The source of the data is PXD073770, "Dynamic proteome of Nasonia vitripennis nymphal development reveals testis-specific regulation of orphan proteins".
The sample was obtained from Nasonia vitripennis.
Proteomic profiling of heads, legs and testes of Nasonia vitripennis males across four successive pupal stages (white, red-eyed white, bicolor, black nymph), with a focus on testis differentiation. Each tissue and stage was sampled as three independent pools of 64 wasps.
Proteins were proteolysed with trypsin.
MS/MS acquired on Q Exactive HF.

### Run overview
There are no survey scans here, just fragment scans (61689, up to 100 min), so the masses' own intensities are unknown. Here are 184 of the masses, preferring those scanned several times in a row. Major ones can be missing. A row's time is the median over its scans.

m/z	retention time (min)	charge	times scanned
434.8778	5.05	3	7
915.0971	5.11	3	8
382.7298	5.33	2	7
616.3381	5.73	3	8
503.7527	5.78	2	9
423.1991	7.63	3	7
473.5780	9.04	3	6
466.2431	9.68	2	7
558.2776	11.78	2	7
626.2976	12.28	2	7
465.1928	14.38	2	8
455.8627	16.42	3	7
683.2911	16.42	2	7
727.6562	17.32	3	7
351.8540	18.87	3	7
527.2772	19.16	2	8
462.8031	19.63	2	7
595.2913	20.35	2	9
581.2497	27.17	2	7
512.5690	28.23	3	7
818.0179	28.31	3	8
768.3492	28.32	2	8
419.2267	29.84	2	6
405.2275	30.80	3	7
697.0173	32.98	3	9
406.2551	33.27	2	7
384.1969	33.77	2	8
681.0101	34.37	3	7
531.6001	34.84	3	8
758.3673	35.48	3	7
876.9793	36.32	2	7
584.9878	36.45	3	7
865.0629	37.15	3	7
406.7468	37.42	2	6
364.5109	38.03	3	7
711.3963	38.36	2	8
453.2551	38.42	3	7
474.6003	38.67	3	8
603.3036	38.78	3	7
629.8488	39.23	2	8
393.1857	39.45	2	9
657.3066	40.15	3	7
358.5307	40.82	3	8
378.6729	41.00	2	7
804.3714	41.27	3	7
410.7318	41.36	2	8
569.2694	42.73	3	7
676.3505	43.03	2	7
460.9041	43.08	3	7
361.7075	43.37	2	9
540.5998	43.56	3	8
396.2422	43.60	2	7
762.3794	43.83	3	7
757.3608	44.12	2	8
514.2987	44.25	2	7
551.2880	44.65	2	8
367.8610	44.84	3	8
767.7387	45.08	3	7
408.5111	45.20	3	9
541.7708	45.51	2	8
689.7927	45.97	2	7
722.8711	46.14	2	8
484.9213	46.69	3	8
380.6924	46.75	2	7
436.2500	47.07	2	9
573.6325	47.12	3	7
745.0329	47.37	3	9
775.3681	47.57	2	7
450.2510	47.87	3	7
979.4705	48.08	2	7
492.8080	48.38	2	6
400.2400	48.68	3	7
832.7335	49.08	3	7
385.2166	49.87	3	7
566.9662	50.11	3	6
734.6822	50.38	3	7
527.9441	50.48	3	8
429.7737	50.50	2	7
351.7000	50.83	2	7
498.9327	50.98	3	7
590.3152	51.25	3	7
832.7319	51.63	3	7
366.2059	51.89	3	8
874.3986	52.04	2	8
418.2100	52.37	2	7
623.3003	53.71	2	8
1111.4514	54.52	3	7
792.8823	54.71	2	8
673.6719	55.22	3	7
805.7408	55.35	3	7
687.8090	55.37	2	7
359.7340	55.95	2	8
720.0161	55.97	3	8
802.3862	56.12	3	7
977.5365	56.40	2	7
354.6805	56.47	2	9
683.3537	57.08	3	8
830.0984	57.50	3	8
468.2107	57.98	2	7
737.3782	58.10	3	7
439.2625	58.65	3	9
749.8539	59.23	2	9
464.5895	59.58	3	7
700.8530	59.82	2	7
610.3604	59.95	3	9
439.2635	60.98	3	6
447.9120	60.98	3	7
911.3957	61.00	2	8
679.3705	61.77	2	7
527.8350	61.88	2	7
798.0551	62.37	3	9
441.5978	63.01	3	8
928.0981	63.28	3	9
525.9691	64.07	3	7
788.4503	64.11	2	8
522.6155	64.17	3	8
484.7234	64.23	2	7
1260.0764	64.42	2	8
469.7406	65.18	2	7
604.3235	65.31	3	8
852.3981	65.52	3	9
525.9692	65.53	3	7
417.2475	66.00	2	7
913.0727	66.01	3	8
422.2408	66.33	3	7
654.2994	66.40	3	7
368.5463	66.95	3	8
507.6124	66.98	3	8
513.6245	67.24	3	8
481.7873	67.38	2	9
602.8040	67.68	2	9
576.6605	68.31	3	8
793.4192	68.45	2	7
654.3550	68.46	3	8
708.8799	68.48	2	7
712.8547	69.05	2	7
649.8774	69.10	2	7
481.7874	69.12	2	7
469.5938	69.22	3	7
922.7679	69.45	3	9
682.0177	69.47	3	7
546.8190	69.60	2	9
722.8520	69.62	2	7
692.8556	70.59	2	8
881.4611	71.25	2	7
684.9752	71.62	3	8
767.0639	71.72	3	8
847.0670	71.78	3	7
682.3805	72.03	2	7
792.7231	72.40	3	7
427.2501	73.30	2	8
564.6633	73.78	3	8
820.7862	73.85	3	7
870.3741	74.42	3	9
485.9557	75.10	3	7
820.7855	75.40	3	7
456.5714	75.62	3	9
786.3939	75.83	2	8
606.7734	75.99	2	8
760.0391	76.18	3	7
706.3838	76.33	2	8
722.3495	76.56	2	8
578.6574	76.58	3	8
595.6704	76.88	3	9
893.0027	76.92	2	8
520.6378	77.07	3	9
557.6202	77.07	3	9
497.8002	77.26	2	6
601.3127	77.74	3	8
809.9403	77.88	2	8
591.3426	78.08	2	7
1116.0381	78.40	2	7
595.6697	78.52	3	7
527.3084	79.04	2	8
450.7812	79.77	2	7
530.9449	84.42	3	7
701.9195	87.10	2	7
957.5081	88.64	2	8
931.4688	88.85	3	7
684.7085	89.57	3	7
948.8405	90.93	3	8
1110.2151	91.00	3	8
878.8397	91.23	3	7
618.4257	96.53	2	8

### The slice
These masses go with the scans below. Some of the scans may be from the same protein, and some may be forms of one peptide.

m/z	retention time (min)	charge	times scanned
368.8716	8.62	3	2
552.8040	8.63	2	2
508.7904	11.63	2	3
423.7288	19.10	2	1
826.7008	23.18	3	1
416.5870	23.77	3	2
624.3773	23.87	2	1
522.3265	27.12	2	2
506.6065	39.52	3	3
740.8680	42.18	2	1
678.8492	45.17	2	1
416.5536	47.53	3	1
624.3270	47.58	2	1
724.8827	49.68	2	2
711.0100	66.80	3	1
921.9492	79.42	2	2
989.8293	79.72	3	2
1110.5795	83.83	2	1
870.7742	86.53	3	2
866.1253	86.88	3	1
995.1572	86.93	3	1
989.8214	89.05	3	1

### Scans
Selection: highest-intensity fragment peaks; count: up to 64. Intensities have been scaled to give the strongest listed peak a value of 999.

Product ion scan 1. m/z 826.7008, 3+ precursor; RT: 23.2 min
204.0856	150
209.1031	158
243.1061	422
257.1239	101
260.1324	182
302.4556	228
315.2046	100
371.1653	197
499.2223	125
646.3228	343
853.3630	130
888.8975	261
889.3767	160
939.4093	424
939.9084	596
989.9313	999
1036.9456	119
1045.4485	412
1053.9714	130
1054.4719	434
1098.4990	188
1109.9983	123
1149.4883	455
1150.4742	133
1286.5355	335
Assigned peaks:
989.9313,y16++
939.9084,y15++ isotope
1149.4883,y9
1054.4719,y17++ isotope
939.4093,y15++
243.1061,b3
1045.4485,y17-NH3++
646.3228,y5
1286.5355,y10
371.1653,b4
1053.9714,y17++
853.3630,y13++
499.2223,b5
257.1239,internal QQ
Matches:
1) AGNQQTTAQQYHDEMQSQQQR selected as M+1	0.90
Source protein: C2H2-type domain-containing protein (A0A7M7J4F8)

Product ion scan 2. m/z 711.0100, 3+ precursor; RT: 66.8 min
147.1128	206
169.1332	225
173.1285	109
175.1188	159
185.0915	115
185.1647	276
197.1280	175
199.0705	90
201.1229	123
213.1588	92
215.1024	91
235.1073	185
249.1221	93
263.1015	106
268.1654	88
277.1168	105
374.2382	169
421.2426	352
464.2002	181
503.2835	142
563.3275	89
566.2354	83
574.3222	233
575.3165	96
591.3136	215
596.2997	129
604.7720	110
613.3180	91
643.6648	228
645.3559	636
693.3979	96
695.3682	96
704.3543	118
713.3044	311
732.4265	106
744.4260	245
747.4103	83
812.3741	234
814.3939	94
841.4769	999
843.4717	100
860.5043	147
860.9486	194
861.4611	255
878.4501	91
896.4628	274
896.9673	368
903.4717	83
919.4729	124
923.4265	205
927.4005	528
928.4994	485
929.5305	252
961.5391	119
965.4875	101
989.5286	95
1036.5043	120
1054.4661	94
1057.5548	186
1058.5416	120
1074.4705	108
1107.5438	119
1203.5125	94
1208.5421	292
Assigned peaks:
841.4769,y9
645.3559,y7
927.4005,b8
928.4994,y10
421.2426,y9++
713.3044,b6
744.4260,y8
812.3741,b7
574.3222,y6
169.1332,internal PV-CO
147.1128,y1
1057.5548,y11
235.1073,internal DF-CO
464.2002,b8++
197.1280,internal PV
374.2382,y4
503.2835,y5
185.0915,internal SP
1074.4705,b9
263.1015,internal DF
277.1168,internal FE
1203.5125,b10
249.1221,internal FE-CO
215.1024,internal VD
268.1654,internal PVA
566.2354,b5
Matches:
1) C(cam)KGYGFVDFESPVAAEGAVK	0.99
Source protein: Protein alan shepard (A0A7M7Q1M2)
Probably mixed in: VIGPMSNMPEFAK (2+, m/z 710.85): b2 213.1588, y5 591.3136, y8 923.4265, y9 1054.4661, y11 1208.5421

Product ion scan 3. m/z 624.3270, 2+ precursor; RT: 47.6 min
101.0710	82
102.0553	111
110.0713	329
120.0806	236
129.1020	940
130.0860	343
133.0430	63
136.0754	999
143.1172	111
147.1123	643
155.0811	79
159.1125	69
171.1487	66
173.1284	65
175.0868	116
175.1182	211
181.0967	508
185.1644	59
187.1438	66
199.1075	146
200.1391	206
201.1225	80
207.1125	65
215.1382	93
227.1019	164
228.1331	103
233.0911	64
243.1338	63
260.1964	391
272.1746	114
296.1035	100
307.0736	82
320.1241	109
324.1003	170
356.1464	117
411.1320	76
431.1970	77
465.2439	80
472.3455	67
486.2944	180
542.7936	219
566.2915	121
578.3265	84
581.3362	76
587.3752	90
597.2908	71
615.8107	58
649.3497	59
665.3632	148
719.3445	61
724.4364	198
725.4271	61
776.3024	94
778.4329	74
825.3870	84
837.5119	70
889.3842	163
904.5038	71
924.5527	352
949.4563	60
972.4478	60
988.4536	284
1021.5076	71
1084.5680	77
Assigned peaks:
136.0754,imm Y
129.1020,y1-H2O
147.1123,y1
260.1964,y2
924.5527,y8
130.0860,y1-NH3
110.0713,imm H
988.4536,b8
542.7936,y9++
724.4364,y6
324.1003,b2
889.3842,b7
296.1035,a2
776.3024,b6
587.3752,y5
465.2439,internal HDLV
201.1225,internal SL
411.1320,b3
837.5119,y7
472.3455,y4
173.1284,internal SL-CO
133.0430,imm C(cam)
615.8107,precursor-NH3++
Matches:
1) YC(cam)SLHDLVIK	0.99
Source protein: Proteasome activator complex subunit 3 (100118024, A0A7M7H417)

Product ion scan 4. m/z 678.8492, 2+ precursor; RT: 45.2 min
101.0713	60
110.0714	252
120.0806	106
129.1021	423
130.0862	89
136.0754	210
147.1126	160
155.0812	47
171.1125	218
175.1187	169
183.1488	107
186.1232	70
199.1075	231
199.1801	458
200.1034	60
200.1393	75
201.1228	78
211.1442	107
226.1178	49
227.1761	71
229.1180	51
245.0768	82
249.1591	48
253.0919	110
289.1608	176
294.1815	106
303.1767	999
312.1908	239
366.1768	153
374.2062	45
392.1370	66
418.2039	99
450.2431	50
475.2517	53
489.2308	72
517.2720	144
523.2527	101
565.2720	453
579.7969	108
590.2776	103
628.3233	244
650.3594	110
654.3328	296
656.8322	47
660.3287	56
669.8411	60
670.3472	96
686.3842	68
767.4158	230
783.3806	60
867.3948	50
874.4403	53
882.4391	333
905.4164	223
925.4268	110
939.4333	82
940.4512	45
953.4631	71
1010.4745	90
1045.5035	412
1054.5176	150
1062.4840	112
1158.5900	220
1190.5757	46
Assigned peaks:
303.1767,y2
1045.5035,y8
882.4391,y7
654.3328,y5
110.0714,imm H
628.3233,y10++
312.1908,b3
199.1075,b2
767.4158,y6
1158.5900,y9
171.1125,a2
136.0754,imm Y
175.1187,y1
366.1768,internal DLH
1054.5176,b9
517.2720,y4
579.7969,y9++
211.1442,internal PL
183.1488,internal PL-CO
294.1815,b3-H2O
590.2776,b5
523.2527,y8++
418.2039,y3
670.3472,precursor-H2O++ isotope
201.1228,internal DL-CO
489.2308,internal PLYD
101.0713,imm Q
669.8411,precursor-H2O++
475.2517,b4
229.1180,internal DL
374.2062,internal PLY
Matches:
1) TPLYDLHVDQR	0.99
Source protein: Protein MEMO1 (100120583, A0A7M7H8Y8)

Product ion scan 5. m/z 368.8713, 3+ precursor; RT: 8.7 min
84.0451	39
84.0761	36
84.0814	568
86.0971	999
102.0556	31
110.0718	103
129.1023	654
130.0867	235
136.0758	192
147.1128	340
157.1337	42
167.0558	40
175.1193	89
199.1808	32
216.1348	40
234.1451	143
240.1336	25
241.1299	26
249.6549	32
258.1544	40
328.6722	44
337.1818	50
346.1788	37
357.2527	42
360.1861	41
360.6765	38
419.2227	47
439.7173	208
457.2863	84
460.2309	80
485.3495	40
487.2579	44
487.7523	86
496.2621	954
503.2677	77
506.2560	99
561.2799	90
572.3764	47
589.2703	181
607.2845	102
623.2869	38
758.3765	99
Assigned peaks:
86.0971,imm L/I
496.2621,y9++
129.1023,y1-H2O
84.0814,imm K-NH3
147.1128,y1
130.0867,y1-NH3
439.7173,y8++
234.1451,y2
506.2560,y5
487.7523,y9-NH3++
419.2227,y4
487.2579,y9-H2O++
216.1348,y2-H2O
84.0451,imm Q-NH3
199.1808,a2
249.6549,b4++
Matches:
1) ILRDTSGQSK	0.99
Source protein: Protein alan shepard (A0A7M7Q1M2)

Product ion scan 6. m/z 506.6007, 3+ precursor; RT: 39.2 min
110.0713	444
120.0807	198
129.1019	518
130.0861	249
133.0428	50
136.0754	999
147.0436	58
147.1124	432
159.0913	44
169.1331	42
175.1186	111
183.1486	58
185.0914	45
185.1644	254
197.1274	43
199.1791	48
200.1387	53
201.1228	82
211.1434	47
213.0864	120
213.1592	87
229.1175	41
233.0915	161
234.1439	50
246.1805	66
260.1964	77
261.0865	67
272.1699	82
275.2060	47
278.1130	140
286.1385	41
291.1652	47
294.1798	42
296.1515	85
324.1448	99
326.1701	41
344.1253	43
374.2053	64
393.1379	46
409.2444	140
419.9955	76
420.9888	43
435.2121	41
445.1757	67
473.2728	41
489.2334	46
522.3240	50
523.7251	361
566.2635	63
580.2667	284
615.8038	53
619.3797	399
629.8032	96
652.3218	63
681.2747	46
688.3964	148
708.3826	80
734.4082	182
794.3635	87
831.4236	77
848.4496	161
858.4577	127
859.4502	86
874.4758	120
Relative to scan 3, the neutral mass is about 270.14 Da heavier. The peaks in common include that scan's y1 and y2. Shifted by that mass: scan 3's b3 to 681.2747 (b5 here).
Assigned peaks:
136.0754,imm Y
129.1019,y1-H2O
110.0713,imm H
147.1124,y1
523.7251,b8++
580.2667,b9++
130.0861,y1-NH3
629.8032,b10++
794.3635,b6
260.1964,y2
133.0428,imm C(cam)
681.2747,b5
Matches:
1) NRYC(cam)SLHDLVIK	0.98
Source protein: Proteasome activator complex subunit 3 (100118024, A0A7M7H417)

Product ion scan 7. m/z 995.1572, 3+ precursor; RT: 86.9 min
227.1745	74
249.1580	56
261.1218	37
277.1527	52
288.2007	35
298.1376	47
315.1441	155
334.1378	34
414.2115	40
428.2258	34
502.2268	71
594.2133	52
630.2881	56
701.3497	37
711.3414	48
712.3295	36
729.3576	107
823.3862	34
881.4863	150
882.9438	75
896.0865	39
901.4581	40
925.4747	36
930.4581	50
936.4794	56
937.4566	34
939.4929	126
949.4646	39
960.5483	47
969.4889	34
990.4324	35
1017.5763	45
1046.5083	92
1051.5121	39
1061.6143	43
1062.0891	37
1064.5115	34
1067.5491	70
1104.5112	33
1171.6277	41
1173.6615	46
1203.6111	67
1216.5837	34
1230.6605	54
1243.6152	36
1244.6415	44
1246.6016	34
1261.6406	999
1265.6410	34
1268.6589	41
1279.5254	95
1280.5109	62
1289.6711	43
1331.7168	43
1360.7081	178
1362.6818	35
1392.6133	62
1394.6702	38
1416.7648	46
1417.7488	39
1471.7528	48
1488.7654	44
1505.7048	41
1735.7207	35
Assigned peaks:
1279.5254,y10
1046.5083,y17++
227.1745,b2
1392.6133,y11
1505.7048,y12
990.4324,y7
Matches:
1) LLAPYM(ox)ADPQTLFIISSDFC(cam)HWGQR selected as M+1	0.85
Source protein: Protein MEMO1 (100120583, A0A7M7H8Y8)

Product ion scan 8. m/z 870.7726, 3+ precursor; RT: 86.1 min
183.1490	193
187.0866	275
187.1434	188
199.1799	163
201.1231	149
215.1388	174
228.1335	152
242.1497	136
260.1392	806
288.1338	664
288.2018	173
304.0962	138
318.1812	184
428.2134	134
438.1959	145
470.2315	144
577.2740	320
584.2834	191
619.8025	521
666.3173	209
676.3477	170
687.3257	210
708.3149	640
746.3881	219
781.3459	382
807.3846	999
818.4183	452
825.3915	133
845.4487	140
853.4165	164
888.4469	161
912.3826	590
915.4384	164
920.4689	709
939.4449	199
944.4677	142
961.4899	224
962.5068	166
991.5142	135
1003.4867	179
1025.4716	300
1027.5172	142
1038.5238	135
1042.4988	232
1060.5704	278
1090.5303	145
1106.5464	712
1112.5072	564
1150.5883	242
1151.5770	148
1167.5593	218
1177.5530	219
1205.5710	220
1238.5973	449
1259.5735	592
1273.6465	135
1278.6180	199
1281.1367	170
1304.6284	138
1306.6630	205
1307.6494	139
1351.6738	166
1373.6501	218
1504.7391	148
Assigned peaks:
807.3846,y6
1106.5464,y8
920.4689,y7
708.3149,y5
577.2740,y4
1025.4716,b9-NH3
1042.4988,b9
1205.5710,b10
1373.6501,b12-H2O
687.3257,b12-H2O++
1306.6630,y10
288.2018,y2
1504.7391,b13
1304.6284,b11
428.2134,b4
Matches:
1) AVQELDEKEYVSLWLVMC(cam)EIR	0.99
Source protein: Proteasome activator complex subunit 3 (100118024, A0A7M7H417)

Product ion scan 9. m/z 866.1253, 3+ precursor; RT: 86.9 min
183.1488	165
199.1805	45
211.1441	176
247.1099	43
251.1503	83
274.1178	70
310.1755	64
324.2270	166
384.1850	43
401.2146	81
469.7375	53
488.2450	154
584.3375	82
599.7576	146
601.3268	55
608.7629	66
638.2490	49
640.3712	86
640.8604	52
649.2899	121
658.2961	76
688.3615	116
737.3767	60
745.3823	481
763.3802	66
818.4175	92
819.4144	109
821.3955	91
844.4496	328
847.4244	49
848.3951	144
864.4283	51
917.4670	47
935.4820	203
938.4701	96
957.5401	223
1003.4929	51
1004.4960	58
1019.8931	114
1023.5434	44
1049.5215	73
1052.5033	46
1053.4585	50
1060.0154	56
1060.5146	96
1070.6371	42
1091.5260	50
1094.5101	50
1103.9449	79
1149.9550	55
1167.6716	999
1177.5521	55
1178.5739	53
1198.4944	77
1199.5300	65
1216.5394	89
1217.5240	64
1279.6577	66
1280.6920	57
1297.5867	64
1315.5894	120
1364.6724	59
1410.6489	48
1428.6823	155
Assigned peaks:
1167.6716,y11
745.3823,y7
844.4496,y8
957.5401,y9
211.1441,internal IP
324.2270,internal IPI
183.1488,internal IP-CO
1428.6823,b12
488.2450,y4
599.7576,b10-H2O++
649.2899,b11-H2O++
1315.5894,b11
688.3615,y6
584.3375,y11++
401.2146,y3
1198.4944,b10-H2O
658.2961,b11++
608.7629,b10++
1297.5867,b11-H2O
1364.6724,b12-CH4SO
601.3268,y5
638.2490,b5
1410.6489,b12-H2O
917.4670,b16-NH3++
384.1850,y3-NH3
247.1099,b2
Matches:
1) VM(ox)EDFKDSFTVIPILVGSLSPER selected as M+1	0.99
Source protein: Protein MEMO1 (100120583, A0A7M7H8Y8)

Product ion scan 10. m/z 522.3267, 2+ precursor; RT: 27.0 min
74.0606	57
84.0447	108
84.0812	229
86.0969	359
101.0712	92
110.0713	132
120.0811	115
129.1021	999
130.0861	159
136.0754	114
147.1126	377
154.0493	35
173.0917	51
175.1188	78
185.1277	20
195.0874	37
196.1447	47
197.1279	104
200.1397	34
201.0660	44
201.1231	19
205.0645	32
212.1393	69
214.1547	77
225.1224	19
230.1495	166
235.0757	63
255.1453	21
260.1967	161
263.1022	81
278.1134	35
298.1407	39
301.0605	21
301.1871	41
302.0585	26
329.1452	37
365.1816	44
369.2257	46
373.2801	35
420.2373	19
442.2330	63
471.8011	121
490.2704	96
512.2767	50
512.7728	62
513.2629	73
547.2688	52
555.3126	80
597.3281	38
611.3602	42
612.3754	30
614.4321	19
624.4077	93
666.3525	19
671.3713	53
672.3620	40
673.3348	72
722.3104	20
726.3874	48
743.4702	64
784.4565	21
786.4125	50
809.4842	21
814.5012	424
Assigned peaks:
129.1021,y1-H2O
814.5012,y7
147.1126,y1
86.0969,imm L/I
84.0812,imm K-NH3
230.1495,b2
260.1967,y2
130.0861,y1-NH3
471.8011,y8++
84.0447,imm E-H2O
101.0712,imm Q
212.1393,b2-H2O
743.4702,y6
74.0606,a1
671.3713,b6
301.1871,b3
329.1452,internal AEQ
373.2801,y3
784.4565,b7
Matches:
1) TKAEQLIIK	0.99
Source protein: Proteasome activator complex subunit 3 (100118024, A0A7M7H417)

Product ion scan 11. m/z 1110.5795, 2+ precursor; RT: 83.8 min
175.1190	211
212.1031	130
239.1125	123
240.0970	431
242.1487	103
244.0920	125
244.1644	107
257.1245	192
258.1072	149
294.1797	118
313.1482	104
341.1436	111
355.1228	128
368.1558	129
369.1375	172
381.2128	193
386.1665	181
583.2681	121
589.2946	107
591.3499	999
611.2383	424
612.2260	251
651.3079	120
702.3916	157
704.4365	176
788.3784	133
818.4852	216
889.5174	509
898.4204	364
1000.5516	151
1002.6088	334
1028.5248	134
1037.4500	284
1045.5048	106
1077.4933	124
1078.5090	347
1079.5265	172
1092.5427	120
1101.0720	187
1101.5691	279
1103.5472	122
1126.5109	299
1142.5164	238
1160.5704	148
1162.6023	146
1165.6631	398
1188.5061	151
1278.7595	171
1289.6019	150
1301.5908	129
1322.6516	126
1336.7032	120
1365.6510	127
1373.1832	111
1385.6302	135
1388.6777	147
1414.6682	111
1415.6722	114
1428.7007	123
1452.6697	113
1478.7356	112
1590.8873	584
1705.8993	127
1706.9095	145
Assigned peaks:
591.3499,y5
1590.8873,y14
889.5174,y8
240.0970,b2-NH3
611.2383,b5-H2O
1165.6631,y10
1002.6088,y9
1037.4500,b9-NH3
1101.5691,precursor-NH3++
612.2260,b5-NH3
818.4852,y7
381.2128,y3
257.1245,b2
1101.0720,precursor-H2O++
386.1665,b3
704.4365,y6
369.1375,b3-NH3
1278.7595,y11
258.1072,internal QE
1706.9095,y15 isotope
368.1558,b3-H2O
1705.8993,y15
244.0920,internal QD
239.1125,b2-H2O
294.1797,y2
341.1436,internal QDP
589.2946,internal PTNLY
313.1482,internal PTN
Matches:
1) QQEQDPTNLYIANLPLSFK selected as M+1	0.99
Source protein: Protein alan shepard (A0A7M7Q1M2)

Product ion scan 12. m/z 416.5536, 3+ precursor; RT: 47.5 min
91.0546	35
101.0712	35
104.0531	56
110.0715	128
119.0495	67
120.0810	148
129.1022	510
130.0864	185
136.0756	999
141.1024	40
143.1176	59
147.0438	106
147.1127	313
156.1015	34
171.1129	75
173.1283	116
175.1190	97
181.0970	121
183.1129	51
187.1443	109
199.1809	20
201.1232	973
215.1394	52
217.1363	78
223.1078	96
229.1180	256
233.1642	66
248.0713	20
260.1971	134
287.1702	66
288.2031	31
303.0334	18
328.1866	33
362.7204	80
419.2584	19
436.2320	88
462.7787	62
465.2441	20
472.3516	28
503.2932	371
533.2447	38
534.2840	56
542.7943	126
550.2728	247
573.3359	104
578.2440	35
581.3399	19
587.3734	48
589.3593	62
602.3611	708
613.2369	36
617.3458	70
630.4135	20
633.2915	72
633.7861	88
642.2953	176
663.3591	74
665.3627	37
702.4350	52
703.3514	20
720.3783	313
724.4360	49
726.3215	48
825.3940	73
Same neutral mass as scan 3, in a different charge state and at about the same time. Recurring here: that scan's y1, y2, y4, y5, y6 and y9++.
Assigned peaks:
136.0756,imm Y
129.1022,y1-H2O
147.1127,y1
130.0864,y1-NH3
260.1971,y2
110.0715,imm H
542.7943,y9++
362.7204,y6++
462.7787,y8++
534.2840,y9-NH3++
724.4360,y6
587.3734,y5
328.1866,internal DLV
472.3516,y4
465.2441,internal HDLV
419.2584,y7++
Matches:
1) YC(cam)SLHDLVIK	0.99
Source protein: Proteasome activator complex subunit 3 (100118024, A0A7M7H417)
Probably mixed in: IGINGFGR (2+, m/z 417.23): b2 171.1129, y1 175.1190, y4 436.2320, y5 550.2728, y6 663.3591, y7 720.3783

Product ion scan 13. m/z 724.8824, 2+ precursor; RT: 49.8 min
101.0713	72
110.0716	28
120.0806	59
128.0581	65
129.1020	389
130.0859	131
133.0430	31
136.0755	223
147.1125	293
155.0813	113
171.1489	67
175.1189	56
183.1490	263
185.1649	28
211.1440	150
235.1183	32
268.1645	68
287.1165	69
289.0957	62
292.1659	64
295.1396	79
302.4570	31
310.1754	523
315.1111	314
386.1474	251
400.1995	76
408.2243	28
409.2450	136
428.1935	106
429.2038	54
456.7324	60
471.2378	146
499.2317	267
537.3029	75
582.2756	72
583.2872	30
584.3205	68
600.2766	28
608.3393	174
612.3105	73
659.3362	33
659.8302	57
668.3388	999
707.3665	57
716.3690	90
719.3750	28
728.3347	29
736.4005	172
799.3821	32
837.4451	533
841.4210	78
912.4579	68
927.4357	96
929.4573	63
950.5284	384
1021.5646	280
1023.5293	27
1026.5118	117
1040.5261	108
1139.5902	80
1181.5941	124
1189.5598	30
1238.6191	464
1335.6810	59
Assigned peaks:
668.3388,y12++
837.4451,y7
310.1754,y2
1238.6191,y11
129.1020,y1-H2O
950.5284,y8
315.1111,internal PGC(cam)
147.1125,y1
1021.5646,y9
499.2317,b5
183.1490,a2
386.1474,internal PGC(cam)A
136.0755,imm Y
608.3393,y5
736.4005,y6
211.1440,b2
471.2378,a5
409.2450,y3
130.0859,y1-NH3
1181.5941,y10
155.0813,internal PG
1040.5261,b10
428.1935,b4
716.3690,precursor-NH3++
1139.5902,b11
841.4210,b8
400.1995,a4
537.3029,y4
612.3105,b6
101.0713,imm Q
584.3205,a6
912.4579,b9
268.1645,b3
292.1659,y2-H2O
289.0957,internal GC(cam)A
1335.6810,y12
659.8302,y12-NH3++
659.3362,y12-H2O++
133.0430,imm C(cam)
600.2766,internal PGC(cam)ALT
719.3750,y6-NH3
Matches:
1) LPGC(cam)ALTQAQVYK	0.99
Source protein: Protein MEMO1 (100120583, A0A7M7H8Y8)

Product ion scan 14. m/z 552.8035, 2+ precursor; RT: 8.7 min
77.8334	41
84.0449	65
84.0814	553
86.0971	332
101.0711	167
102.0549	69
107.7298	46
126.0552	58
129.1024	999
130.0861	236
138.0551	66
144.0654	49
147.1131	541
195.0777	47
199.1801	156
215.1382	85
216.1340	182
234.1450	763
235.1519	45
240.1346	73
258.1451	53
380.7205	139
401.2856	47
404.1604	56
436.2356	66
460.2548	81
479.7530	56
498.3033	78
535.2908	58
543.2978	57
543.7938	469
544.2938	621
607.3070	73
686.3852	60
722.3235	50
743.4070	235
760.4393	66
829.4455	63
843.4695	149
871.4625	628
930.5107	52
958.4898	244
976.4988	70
Assigned peaks:
129.1024,y1-H2O
234.1450,y2
871.4625,b8
544.2938,precursor-NH3++
84.0814,imm K-NH3
147.1131,y1
543.7938,precursor-H2O++
86.0971,imm L/I
958.4898,b9
130.0861,y1-NH3
743.4070,b7
216.1340,y2-H2O
101.0711,imm Q
199.1801,a2
843.4695,a8
498.3033,b4
607.3070,y6
436.2356,b8++
84.0449,imm Q-NH3
686.3852,b6
479.7530,b9++
722.3235,y7
Matches:
1) ILRDTSGQSK	0.99
Source protein: Protein alan shepard (A0A7M7Q1M2)

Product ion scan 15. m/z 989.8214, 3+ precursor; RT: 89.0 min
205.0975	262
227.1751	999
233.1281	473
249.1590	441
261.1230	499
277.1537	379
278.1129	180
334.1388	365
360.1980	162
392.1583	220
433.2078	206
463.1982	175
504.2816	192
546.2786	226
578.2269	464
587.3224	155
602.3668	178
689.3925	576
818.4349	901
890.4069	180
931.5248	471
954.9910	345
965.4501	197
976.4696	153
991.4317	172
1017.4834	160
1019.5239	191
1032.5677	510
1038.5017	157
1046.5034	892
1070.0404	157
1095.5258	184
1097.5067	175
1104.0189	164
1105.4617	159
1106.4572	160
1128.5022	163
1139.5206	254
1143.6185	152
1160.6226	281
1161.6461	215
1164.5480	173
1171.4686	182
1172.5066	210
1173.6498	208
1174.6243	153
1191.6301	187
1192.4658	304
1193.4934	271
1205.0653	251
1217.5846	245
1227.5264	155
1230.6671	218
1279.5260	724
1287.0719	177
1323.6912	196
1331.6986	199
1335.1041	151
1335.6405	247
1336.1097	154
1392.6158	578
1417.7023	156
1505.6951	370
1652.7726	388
Assigned peaks:
227.1751,b2
1046.5034,y17++
1279.5260,y10
1392.6158,y11
578.2269,internal PYMAD
1652.7726,y13
1505.6951,y12
1205.0653,y20++
546.2786,y4
890.4069,y22+++
463.1982,internal APYM
1104.0189,y18++
360.1980,y3
1106.4572,y8 isotope
1105.4617,y8
587.3224,internal PQTLF
1335.1041,y22++
Matches:
1) LLAPYMADPQTLFIISSDFC(cam)HWGQR selected as M+1	0.99
Source protein: Protein MEMO1 (100120583, A0A7M7H8Y8)

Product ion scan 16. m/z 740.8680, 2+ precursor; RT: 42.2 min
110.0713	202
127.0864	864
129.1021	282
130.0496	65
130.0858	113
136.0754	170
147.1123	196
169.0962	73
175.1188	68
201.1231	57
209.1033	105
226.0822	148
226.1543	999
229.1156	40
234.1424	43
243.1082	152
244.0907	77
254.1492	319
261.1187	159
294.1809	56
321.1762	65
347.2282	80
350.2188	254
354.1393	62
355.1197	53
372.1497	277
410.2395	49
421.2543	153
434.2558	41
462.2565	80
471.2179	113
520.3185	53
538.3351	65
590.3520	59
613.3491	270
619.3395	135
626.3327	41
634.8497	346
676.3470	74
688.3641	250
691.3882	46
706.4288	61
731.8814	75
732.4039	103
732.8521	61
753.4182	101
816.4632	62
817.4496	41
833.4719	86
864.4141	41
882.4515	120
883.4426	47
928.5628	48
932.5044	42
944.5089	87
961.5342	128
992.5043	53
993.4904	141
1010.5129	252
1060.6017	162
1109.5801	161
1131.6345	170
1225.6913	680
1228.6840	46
Assigned peaks:
129.1021,y1-H2O
372.1497,b3
1010.5129,y8
147.1123,y1
136.0754,imm Y
1109.5801,y9
226.0822,b2-H2O
993.4904,y8-NH3
882.4515,y7
471.2179,b4
130.0858,y1-NH3
753.4182,y6
462.2565,y4
347.2282,y3
244.0907,b2
676.3470,y11++
130.0496,b1
354.1393,b3-H2O
590.3520,y5
355.1197,b3-NH3
992.5043,y8-H2O
Matches:
1) (ac)-SNQVQEYKDSLK	0.99
Source protein: Proteasome activator complex subunit 3 (100118024, A0A7M7H417)
Probably mixed in: VLHAVQTIGQLSSK (2+, m/z 740.93): y2 234.1424, y3 321.1762, b3 350.2188, b4 421.2543, y6 619.3395, y8 833.4719, y9 961.5342, y10 1060.6017, y11 1131.6345

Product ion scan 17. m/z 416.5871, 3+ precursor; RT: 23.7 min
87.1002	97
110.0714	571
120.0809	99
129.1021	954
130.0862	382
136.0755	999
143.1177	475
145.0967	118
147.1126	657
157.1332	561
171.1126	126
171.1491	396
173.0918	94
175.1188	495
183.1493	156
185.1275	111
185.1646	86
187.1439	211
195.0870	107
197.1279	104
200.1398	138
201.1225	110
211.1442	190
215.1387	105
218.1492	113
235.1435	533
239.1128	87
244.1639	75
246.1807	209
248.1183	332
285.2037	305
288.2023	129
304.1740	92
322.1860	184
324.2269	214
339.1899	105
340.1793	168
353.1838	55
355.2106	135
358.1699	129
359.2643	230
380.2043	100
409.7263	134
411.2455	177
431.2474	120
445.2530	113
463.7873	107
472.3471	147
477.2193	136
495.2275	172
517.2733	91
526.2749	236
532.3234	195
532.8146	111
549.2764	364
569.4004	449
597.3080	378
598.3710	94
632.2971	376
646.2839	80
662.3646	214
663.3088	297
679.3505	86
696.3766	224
Assigned peaks:
129.1021,y1-H2O
147.1126,y1
110.0714,imm H
157.1332,a2
569.4004,y5
130.0862,y1-NH3
285.2037,y5++
359.2643,y3
324.2269,internal PLL
246.1807,y2
322.1860,b3
340.1793,b7++
472.3471,y4
355.2106,y10+++
358.1699,internal GGKD
185.1275,b2
463.7873,y9++
380.2043,internal HGGK
304.1740,b3-H2O
679.3505,b7
Matches:
1) ALHGGKDPLLVK	0.99
Source protein: Protein alan shepard (A0A7M7Q1M2)
Probably mixed in: YVGSM(ox)VADVHR (3+, m/z 417.20): y1 175.1188, y3 411.2455, y4 526.2749, y5 597.3080, y6 696.3766

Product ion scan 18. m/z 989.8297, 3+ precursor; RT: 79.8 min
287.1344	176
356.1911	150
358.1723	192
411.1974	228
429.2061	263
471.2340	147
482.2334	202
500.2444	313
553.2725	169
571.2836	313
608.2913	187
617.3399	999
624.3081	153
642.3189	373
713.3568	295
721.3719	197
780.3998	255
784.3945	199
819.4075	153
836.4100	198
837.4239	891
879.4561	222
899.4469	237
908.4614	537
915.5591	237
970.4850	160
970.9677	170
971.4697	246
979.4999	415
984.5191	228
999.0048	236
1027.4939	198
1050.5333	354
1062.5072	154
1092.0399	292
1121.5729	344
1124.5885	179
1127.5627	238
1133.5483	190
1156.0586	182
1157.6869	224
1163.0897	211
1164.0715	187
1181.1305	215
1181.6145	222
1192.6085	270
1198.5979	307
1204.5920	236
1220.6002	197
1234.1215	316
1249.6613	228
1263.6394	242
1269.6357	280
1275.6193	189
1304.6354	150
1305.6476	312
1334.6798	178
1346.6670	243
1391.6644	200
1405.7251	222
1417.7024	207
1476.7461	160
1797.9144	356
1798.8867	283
Assigned peaks:
617.3399,y5
837.4239,y7
908.4614,y8
979.4999,y9
642.3189,b9
1797.9144,y19
1050.5333,y10
1121.5729,y11
1234.1215,y27++
571.2836,b8
500.2444,b7
1198.5979,y26++
713.3568,b10
1092.0399,y23++
1269.6357,y28++
1192.6085,y12
429.2061,b6
780.3998,y6
1263.6394,y13
1127.5627,y24++
899.4469,y19++
999.0048,y22++
411.1974,b6-H2O
1405.7251,y15
1163.0897,y25++
482.2334,b7-H2O
784.3945,b11
1027.4939,b13
358.1723,b5
1334.6798,y14
287.1344,b4
553.2725,b8-H2O
1476.7461,y16
819.4075,y7-H2O
624.3081,b9-H2O
Matches:
1) ASGAAAAAAAAWGAAPSHAAAAAAAAAGYPPFTR selected as M+1	0.99
Source protein: Protein alan shepard (A0A7M7Q1M2)

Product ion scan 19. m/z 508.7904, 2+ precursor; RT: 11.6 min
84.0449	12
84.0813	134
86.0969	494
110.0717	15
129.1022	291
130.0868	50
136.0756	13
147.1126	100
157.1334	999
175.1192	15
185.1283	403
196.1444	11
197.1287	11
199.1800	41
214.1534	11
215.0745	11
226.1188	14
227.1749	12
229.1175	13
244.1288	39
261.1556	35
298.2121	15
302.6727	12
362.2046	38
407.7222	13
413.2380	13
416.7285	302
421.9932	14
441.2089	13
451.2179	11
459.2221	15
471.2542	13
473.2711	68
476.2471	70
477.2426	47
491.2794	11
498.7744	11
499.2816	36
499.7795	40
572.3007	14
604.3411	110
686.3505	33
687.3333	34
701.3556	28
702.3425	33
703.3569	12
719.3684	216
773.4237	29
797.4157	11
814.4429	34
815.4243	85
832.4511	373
Assigned peaks:
157.1334,a2
86.0969,imm L/I
185.1283,b2
832.4511,y7
416.7285,y7++
129.1022,y1-H2O
719.3684,y6
84.0813,imm K-NH3
604.3411,y5
147.1126,y1
815.4243,y7-NH3
476.2471,y4
473.2711,y8++
130.0868,y1-NH3
199.1800,internal IL-CO
499.7795,precursor-H2O++
244.1288,y2-NH3
362.2046,y3
261.1556,y2
814.4429,y7-H2O
702.3425,y6-NH3
701.3556,y6-H2O
298.2121,b3
459.2221,y4-NH3
229.1175,internal LD
471.2542,internal LDKN
413.2380,b4
407.7222,y7-H2O++
227.1749,internal IL
302.6727,y5++
Matches:
1) AILDKNTNK	0.99
Source protein: Protein alan shepard (A0A7M7Q1M2)

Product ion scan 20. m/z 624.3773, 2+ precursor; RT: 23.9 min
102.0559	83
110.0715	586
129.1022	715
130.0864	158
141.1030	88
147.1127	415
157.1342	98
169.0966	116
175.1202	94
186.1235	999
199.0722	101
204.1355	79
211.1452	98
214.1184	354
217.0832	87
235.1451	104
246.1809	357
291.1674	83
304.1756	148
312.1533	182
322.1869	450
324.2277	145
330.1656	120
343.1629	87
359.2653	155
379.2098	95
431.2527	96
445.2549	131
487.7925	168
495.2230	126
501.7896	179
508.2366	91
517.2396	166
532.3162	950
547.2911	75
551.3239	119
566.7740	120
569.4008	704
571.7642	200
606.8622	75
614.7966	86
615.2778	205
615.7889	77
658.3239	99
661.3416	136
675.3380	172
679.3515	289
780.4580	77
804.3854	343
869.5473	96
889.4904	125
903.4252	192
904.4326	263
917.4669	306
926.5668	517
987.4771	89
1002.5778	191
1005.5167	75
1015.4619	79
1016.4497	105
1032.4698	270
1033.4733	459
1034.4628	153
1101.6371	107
Same neutral mass as scan 17, at another charge and at about the same time. The peaks in common include scan 17's b3, b7, y1, y2, y3 and y5.
Assigned peaks:
186.1235,internal GK
532.3162,y10++
129.1022,y1-H2O
569.4008,y5
110.0715,imm H
926.5668,y9
322.1869,b3
147.1127,y1
246.1809,y2
679.3515,b7
1002.5778,b10
501.7896,b10++
130.0864,y1-NH3
359.2653,y3
304.1756,b3-H2O
324.2277,internal PLL
661.3416,b7-H2O
889.4904,b9
551.3239,b11++
1101.6371,b11
157.1342,a2
211.1452,internal PL
869.5473,y8
379.2098,b4
Matches:
1) ALHGGKDPLLVK	0.99
Source protein: Protein alan shepard (A0A7M7Q1M2)

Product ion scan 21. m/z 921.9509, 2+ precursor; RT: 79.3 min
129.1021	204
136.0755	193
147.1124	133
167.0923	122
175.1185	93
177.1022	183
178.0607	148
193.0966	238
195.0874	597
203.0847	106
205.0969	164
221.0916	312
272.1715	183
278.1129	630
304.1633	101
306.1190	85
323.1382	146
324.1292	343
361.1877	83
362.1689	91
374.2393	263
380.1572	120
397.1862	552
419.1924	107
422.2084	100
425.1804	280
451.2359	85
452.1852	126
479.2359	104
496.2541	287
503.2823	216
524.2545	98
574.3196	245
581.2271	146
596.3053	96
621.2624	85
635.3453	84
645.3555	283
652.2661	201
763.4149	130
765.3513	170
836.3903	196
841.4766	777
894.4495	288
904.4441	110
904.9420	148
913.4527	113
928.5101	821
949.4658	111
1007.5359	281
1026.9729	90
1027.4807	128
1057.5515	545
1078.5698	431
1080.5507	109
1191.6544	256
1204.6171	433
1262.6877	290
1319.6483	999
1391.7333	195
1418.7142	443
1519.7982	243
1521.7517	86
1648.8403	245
Compared with scan 2, this peptide measures about 288.12 Da lighter. Recurring here: that scan's y1, y4, y5, y6, y7, y9, y10 and y11. Shifted by that mass: scan 2's b5 to 278.1129 (b3 here), b6 to 425.1804 (b4 here), b7 to 524.2545 (b5 here).
Assigned peaks:
1319.6483,y13
928.5101,y10
841.4766,y9
278.1129,b3
397.1862,a4
1057.5515,y11
1418.7142,y14
1204.6171,y12
221.0916,b2
496.2541,a5
645.3555,y7
425.1804,b4
374.2393,y4
574.3196,y6
193.0966,a2
503.2823,y5
129.1021,y1-H2O
136.0755,imm Y
177.1022,internal GF-CO
205.0969,internal GF
147.1124,y1
419.1924,internal GFVD
304.1633,internal GFV
524.2545,b5
362.1689,internal FVD
621.2624,b6-H2O
Matches:
1) GYGFVDFESPVAAEGAVK	0.99
Source protein: Protein alan shepard (A0A7M7Q1M2)

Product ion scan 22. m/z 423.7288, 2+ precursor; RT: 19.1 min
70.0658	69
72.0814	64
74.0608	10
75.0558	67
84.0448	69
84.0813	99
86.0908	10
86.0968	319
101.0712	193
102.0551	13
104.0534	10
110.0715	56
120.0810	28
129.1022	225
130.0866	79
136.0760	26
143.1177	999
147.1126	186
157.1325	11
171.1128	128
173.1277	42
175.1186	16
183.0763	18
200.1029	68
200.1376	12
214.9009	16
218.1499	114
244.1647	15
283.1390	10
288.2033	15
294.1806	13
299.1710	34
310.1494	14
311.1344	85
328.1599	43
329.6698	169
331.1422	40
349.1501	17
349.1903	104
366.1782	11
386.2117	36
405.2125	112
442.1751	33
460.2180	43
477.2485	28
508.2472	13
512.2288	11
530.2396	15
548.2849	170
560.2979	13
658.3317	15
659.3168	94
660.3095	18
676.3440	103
Assigned peaks:
143.1177,a2
86.0968,imm L/I
129.1022,y1-H2O
101.0712,imm Q
147.1126,y1
548.2849,y5
171.1128,b2
218.1499,y2
349.1903,y3
676.3440,y6
84.0813,imm K-NH3
659.3168,y6-NH3
130.0866,y1-NH3
84.0448,imm Q-NH3
200.1029,internal QA
328.1599,internal QAQ
460.2180,y4-NH3
331.1422,internal AQM
299.1710,b3
477.2485,y4
200.1376,y2-H2O
104.0534,imm M
Matches:
1) GIQAQMAK	0.99
Source protein: Protein alan shepard (A0A7M7Q1M2)

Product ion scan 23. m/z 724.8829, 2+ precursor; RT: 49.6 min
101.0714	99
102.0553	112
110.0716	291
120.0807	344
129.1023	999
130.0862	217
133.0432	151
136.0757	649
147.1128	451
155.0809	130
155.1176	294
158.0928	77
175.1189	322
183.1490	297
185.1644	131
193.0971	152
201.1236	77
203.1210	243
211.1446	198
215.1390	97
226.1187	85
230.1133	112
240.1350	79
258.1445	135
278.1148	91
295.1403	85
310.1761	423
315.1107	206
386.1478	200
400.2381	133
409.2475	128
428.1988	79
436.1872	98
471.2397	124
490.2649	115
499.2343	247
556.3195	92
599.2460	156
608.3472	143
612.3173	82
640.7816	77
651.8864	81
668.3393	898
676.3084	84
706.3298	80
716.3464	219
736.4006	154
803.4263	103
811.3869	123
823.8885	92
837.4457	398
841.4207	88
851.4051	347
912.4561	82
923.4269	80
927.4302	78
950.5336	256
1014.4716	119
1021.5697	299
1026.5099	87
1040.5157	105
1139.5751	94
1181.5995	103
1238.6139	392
Same precursor as scan 13 and at about the same time. Recurring here: that scan's y5, y6, y7, y8, y9, y10, y11 and y12++.
Assigned peaks:
129.1023,y1-H2O
668.3393,y12++
136.0757,imm Y
147.1128,y1
310.1761,y2
837.4457,y7
1238.6139,y11
1021.5697,y9
183.1490,a2
950.5336,y8
499.2343,b5
130.0862,y1-NH3
315.1107,internal PGC(cam)
386.1478,internal PGC(cam)A
211.1446,b2
736.4006,y6
133.0432,imm C(cam)
608.3472,y5
155.0809,internal PG
409.2475,y3
471.2397,a5
230.1133,internal TQ
1040.5157,b10
1181.5995,y10
101.0714,imm Q
215.1390,internal LT
1139.5751,b11
841.4207,b8
612.3173,b6
912.4561,b9
428.1988,b4
Matches:
1) LPGC(cam)ALTQAQVYK	0.99
Source protein: Protein MEMO1 (100120583, A0A7M7H8Y8)
Probably mixed in: FRDVFADYC(cam)EK (2+, m/z 725.33): y3 436.1872, y4 599.2460, b7 851.4051, b8 1014.4716

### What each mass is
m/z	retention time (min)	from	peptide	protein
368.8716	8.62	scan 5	ILRDTSGQSK	Protein alan shepard (A0A7M7Q1M2)
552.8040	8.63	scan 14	ILRDTSGQSK	Protein alan shepard (A0A7M7Q1M2)
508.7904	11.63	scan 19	AILDKNTNK	Protein alan shepard (A0A7M7Q1M2)
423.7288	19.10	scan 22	GIQAQMAK	Protein alan shepard (A0A7M7Q1M2)
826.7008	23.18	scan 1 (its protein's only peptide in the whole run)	AGNQQTTAQQYHDEMQSQQQR selected as M+1	C2H2-type domain-containing protein (A0A7M7J4F8) (rests on one peptide)
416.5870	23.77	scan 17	ALHGGKDPLLVK	Protein alan shepard (A0A7M7Q1M2)
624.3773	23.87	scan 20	ALHGGKDPLLVK	Protein alan shepard (A0A7M7Q1M2)
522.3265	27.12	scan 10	TKAEQLIIK	Proteasome activator complex subunit 3 (A0A7M7H417)
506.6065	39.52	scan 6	NRYC(cam)SLHDLVIK	Proteasome activator complex subunit 3 (A0A7M7H417)
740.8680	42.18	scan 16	(ac)-SNQVQEYKDSLK	Proteasome activator complex subunit 3 (A0A7M7H417)
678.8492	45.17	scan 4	TPLYDLHVDQR	Protein MEMO1 (A0A7M7H8Y8)
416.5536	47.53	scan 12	YC(cam)SLHDLVIK	Proteasome activator complex subunit 3 (A0A7M7H417)
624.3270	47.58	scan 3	YC(cam)SLHDLVIK	Proteasome activator complex subunit 3 (A0A7M7H417)
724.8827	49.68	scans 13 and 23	LPGC(cam)ALTQAQVYK	Protein MEMO1 (A0A7M7H8Y8)
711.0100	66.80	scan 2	C(cam)KGYGFVDFESPVAAEGAVK	Protein alan shepard (A0A7M7Q1M2)
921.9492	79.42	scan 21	GYGFVDFESPVAAEGAVK	Protein alan shepard (A0A7M7Q1M2)
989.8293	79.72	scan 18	ASGAAAAAAAAWGAAPSHAAAAAAAAAGYPPFTR selected as M+1	Protein alan shepard (A0A7M7Q1M2)
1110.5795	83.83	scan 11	QQEQDPTNLYIANLPLSFK selected as M+1	Protein alan shepard (A0A7M7Q1M2)
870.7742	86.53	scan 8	AVQELDEKEYVSLWLVMC(cam)EIR	Proteasome activator complex subunit 3 (A0A7M7H417)
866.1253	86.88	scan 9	VM(ox)EDFKDSFTVIPILVGSLSPER selected as M+1	Protein MEMO1 (A0A7M7H8Y8)
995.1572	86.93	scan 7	LLAPYM(ox)ADPQTLFIISSDFC(cam)HWGQR selected as M+1	Protein MEMO1 (A0A7M7H8Y8)
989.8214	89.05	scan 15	LLAPYMADPQTLFIISSDFC(cam)HWGQR selected as M+1	Protein MEMO1 (A0A7M7H8Y8)

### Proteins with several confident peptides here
- Scans 2, 5, 11, 14, 17, 18, 19, 20, 21 and 22: 8 peptides of Protein alan shepard (A0A7M7Q1M2). These scans cover residues 115-148, 271-299, 305-312, 333-351, 370-379 and 403-414 of its 593 residues.
- Scans 3, 6, 8, 10, 12 and 16: 5 peptides of Proteasome activator complex subunit 3 (100118024, A0A7M7H417). These scans cover residues 2-22 and 193-225 of its 242 residues.
- Scans 4, 7, 9, 13, 15 and 23: 4 peptides of Protein MEMO1 (100120583, A0A7M7H8Y8). These scans cover residues 82-105, 140-162 and 169-193 of its 296 residues.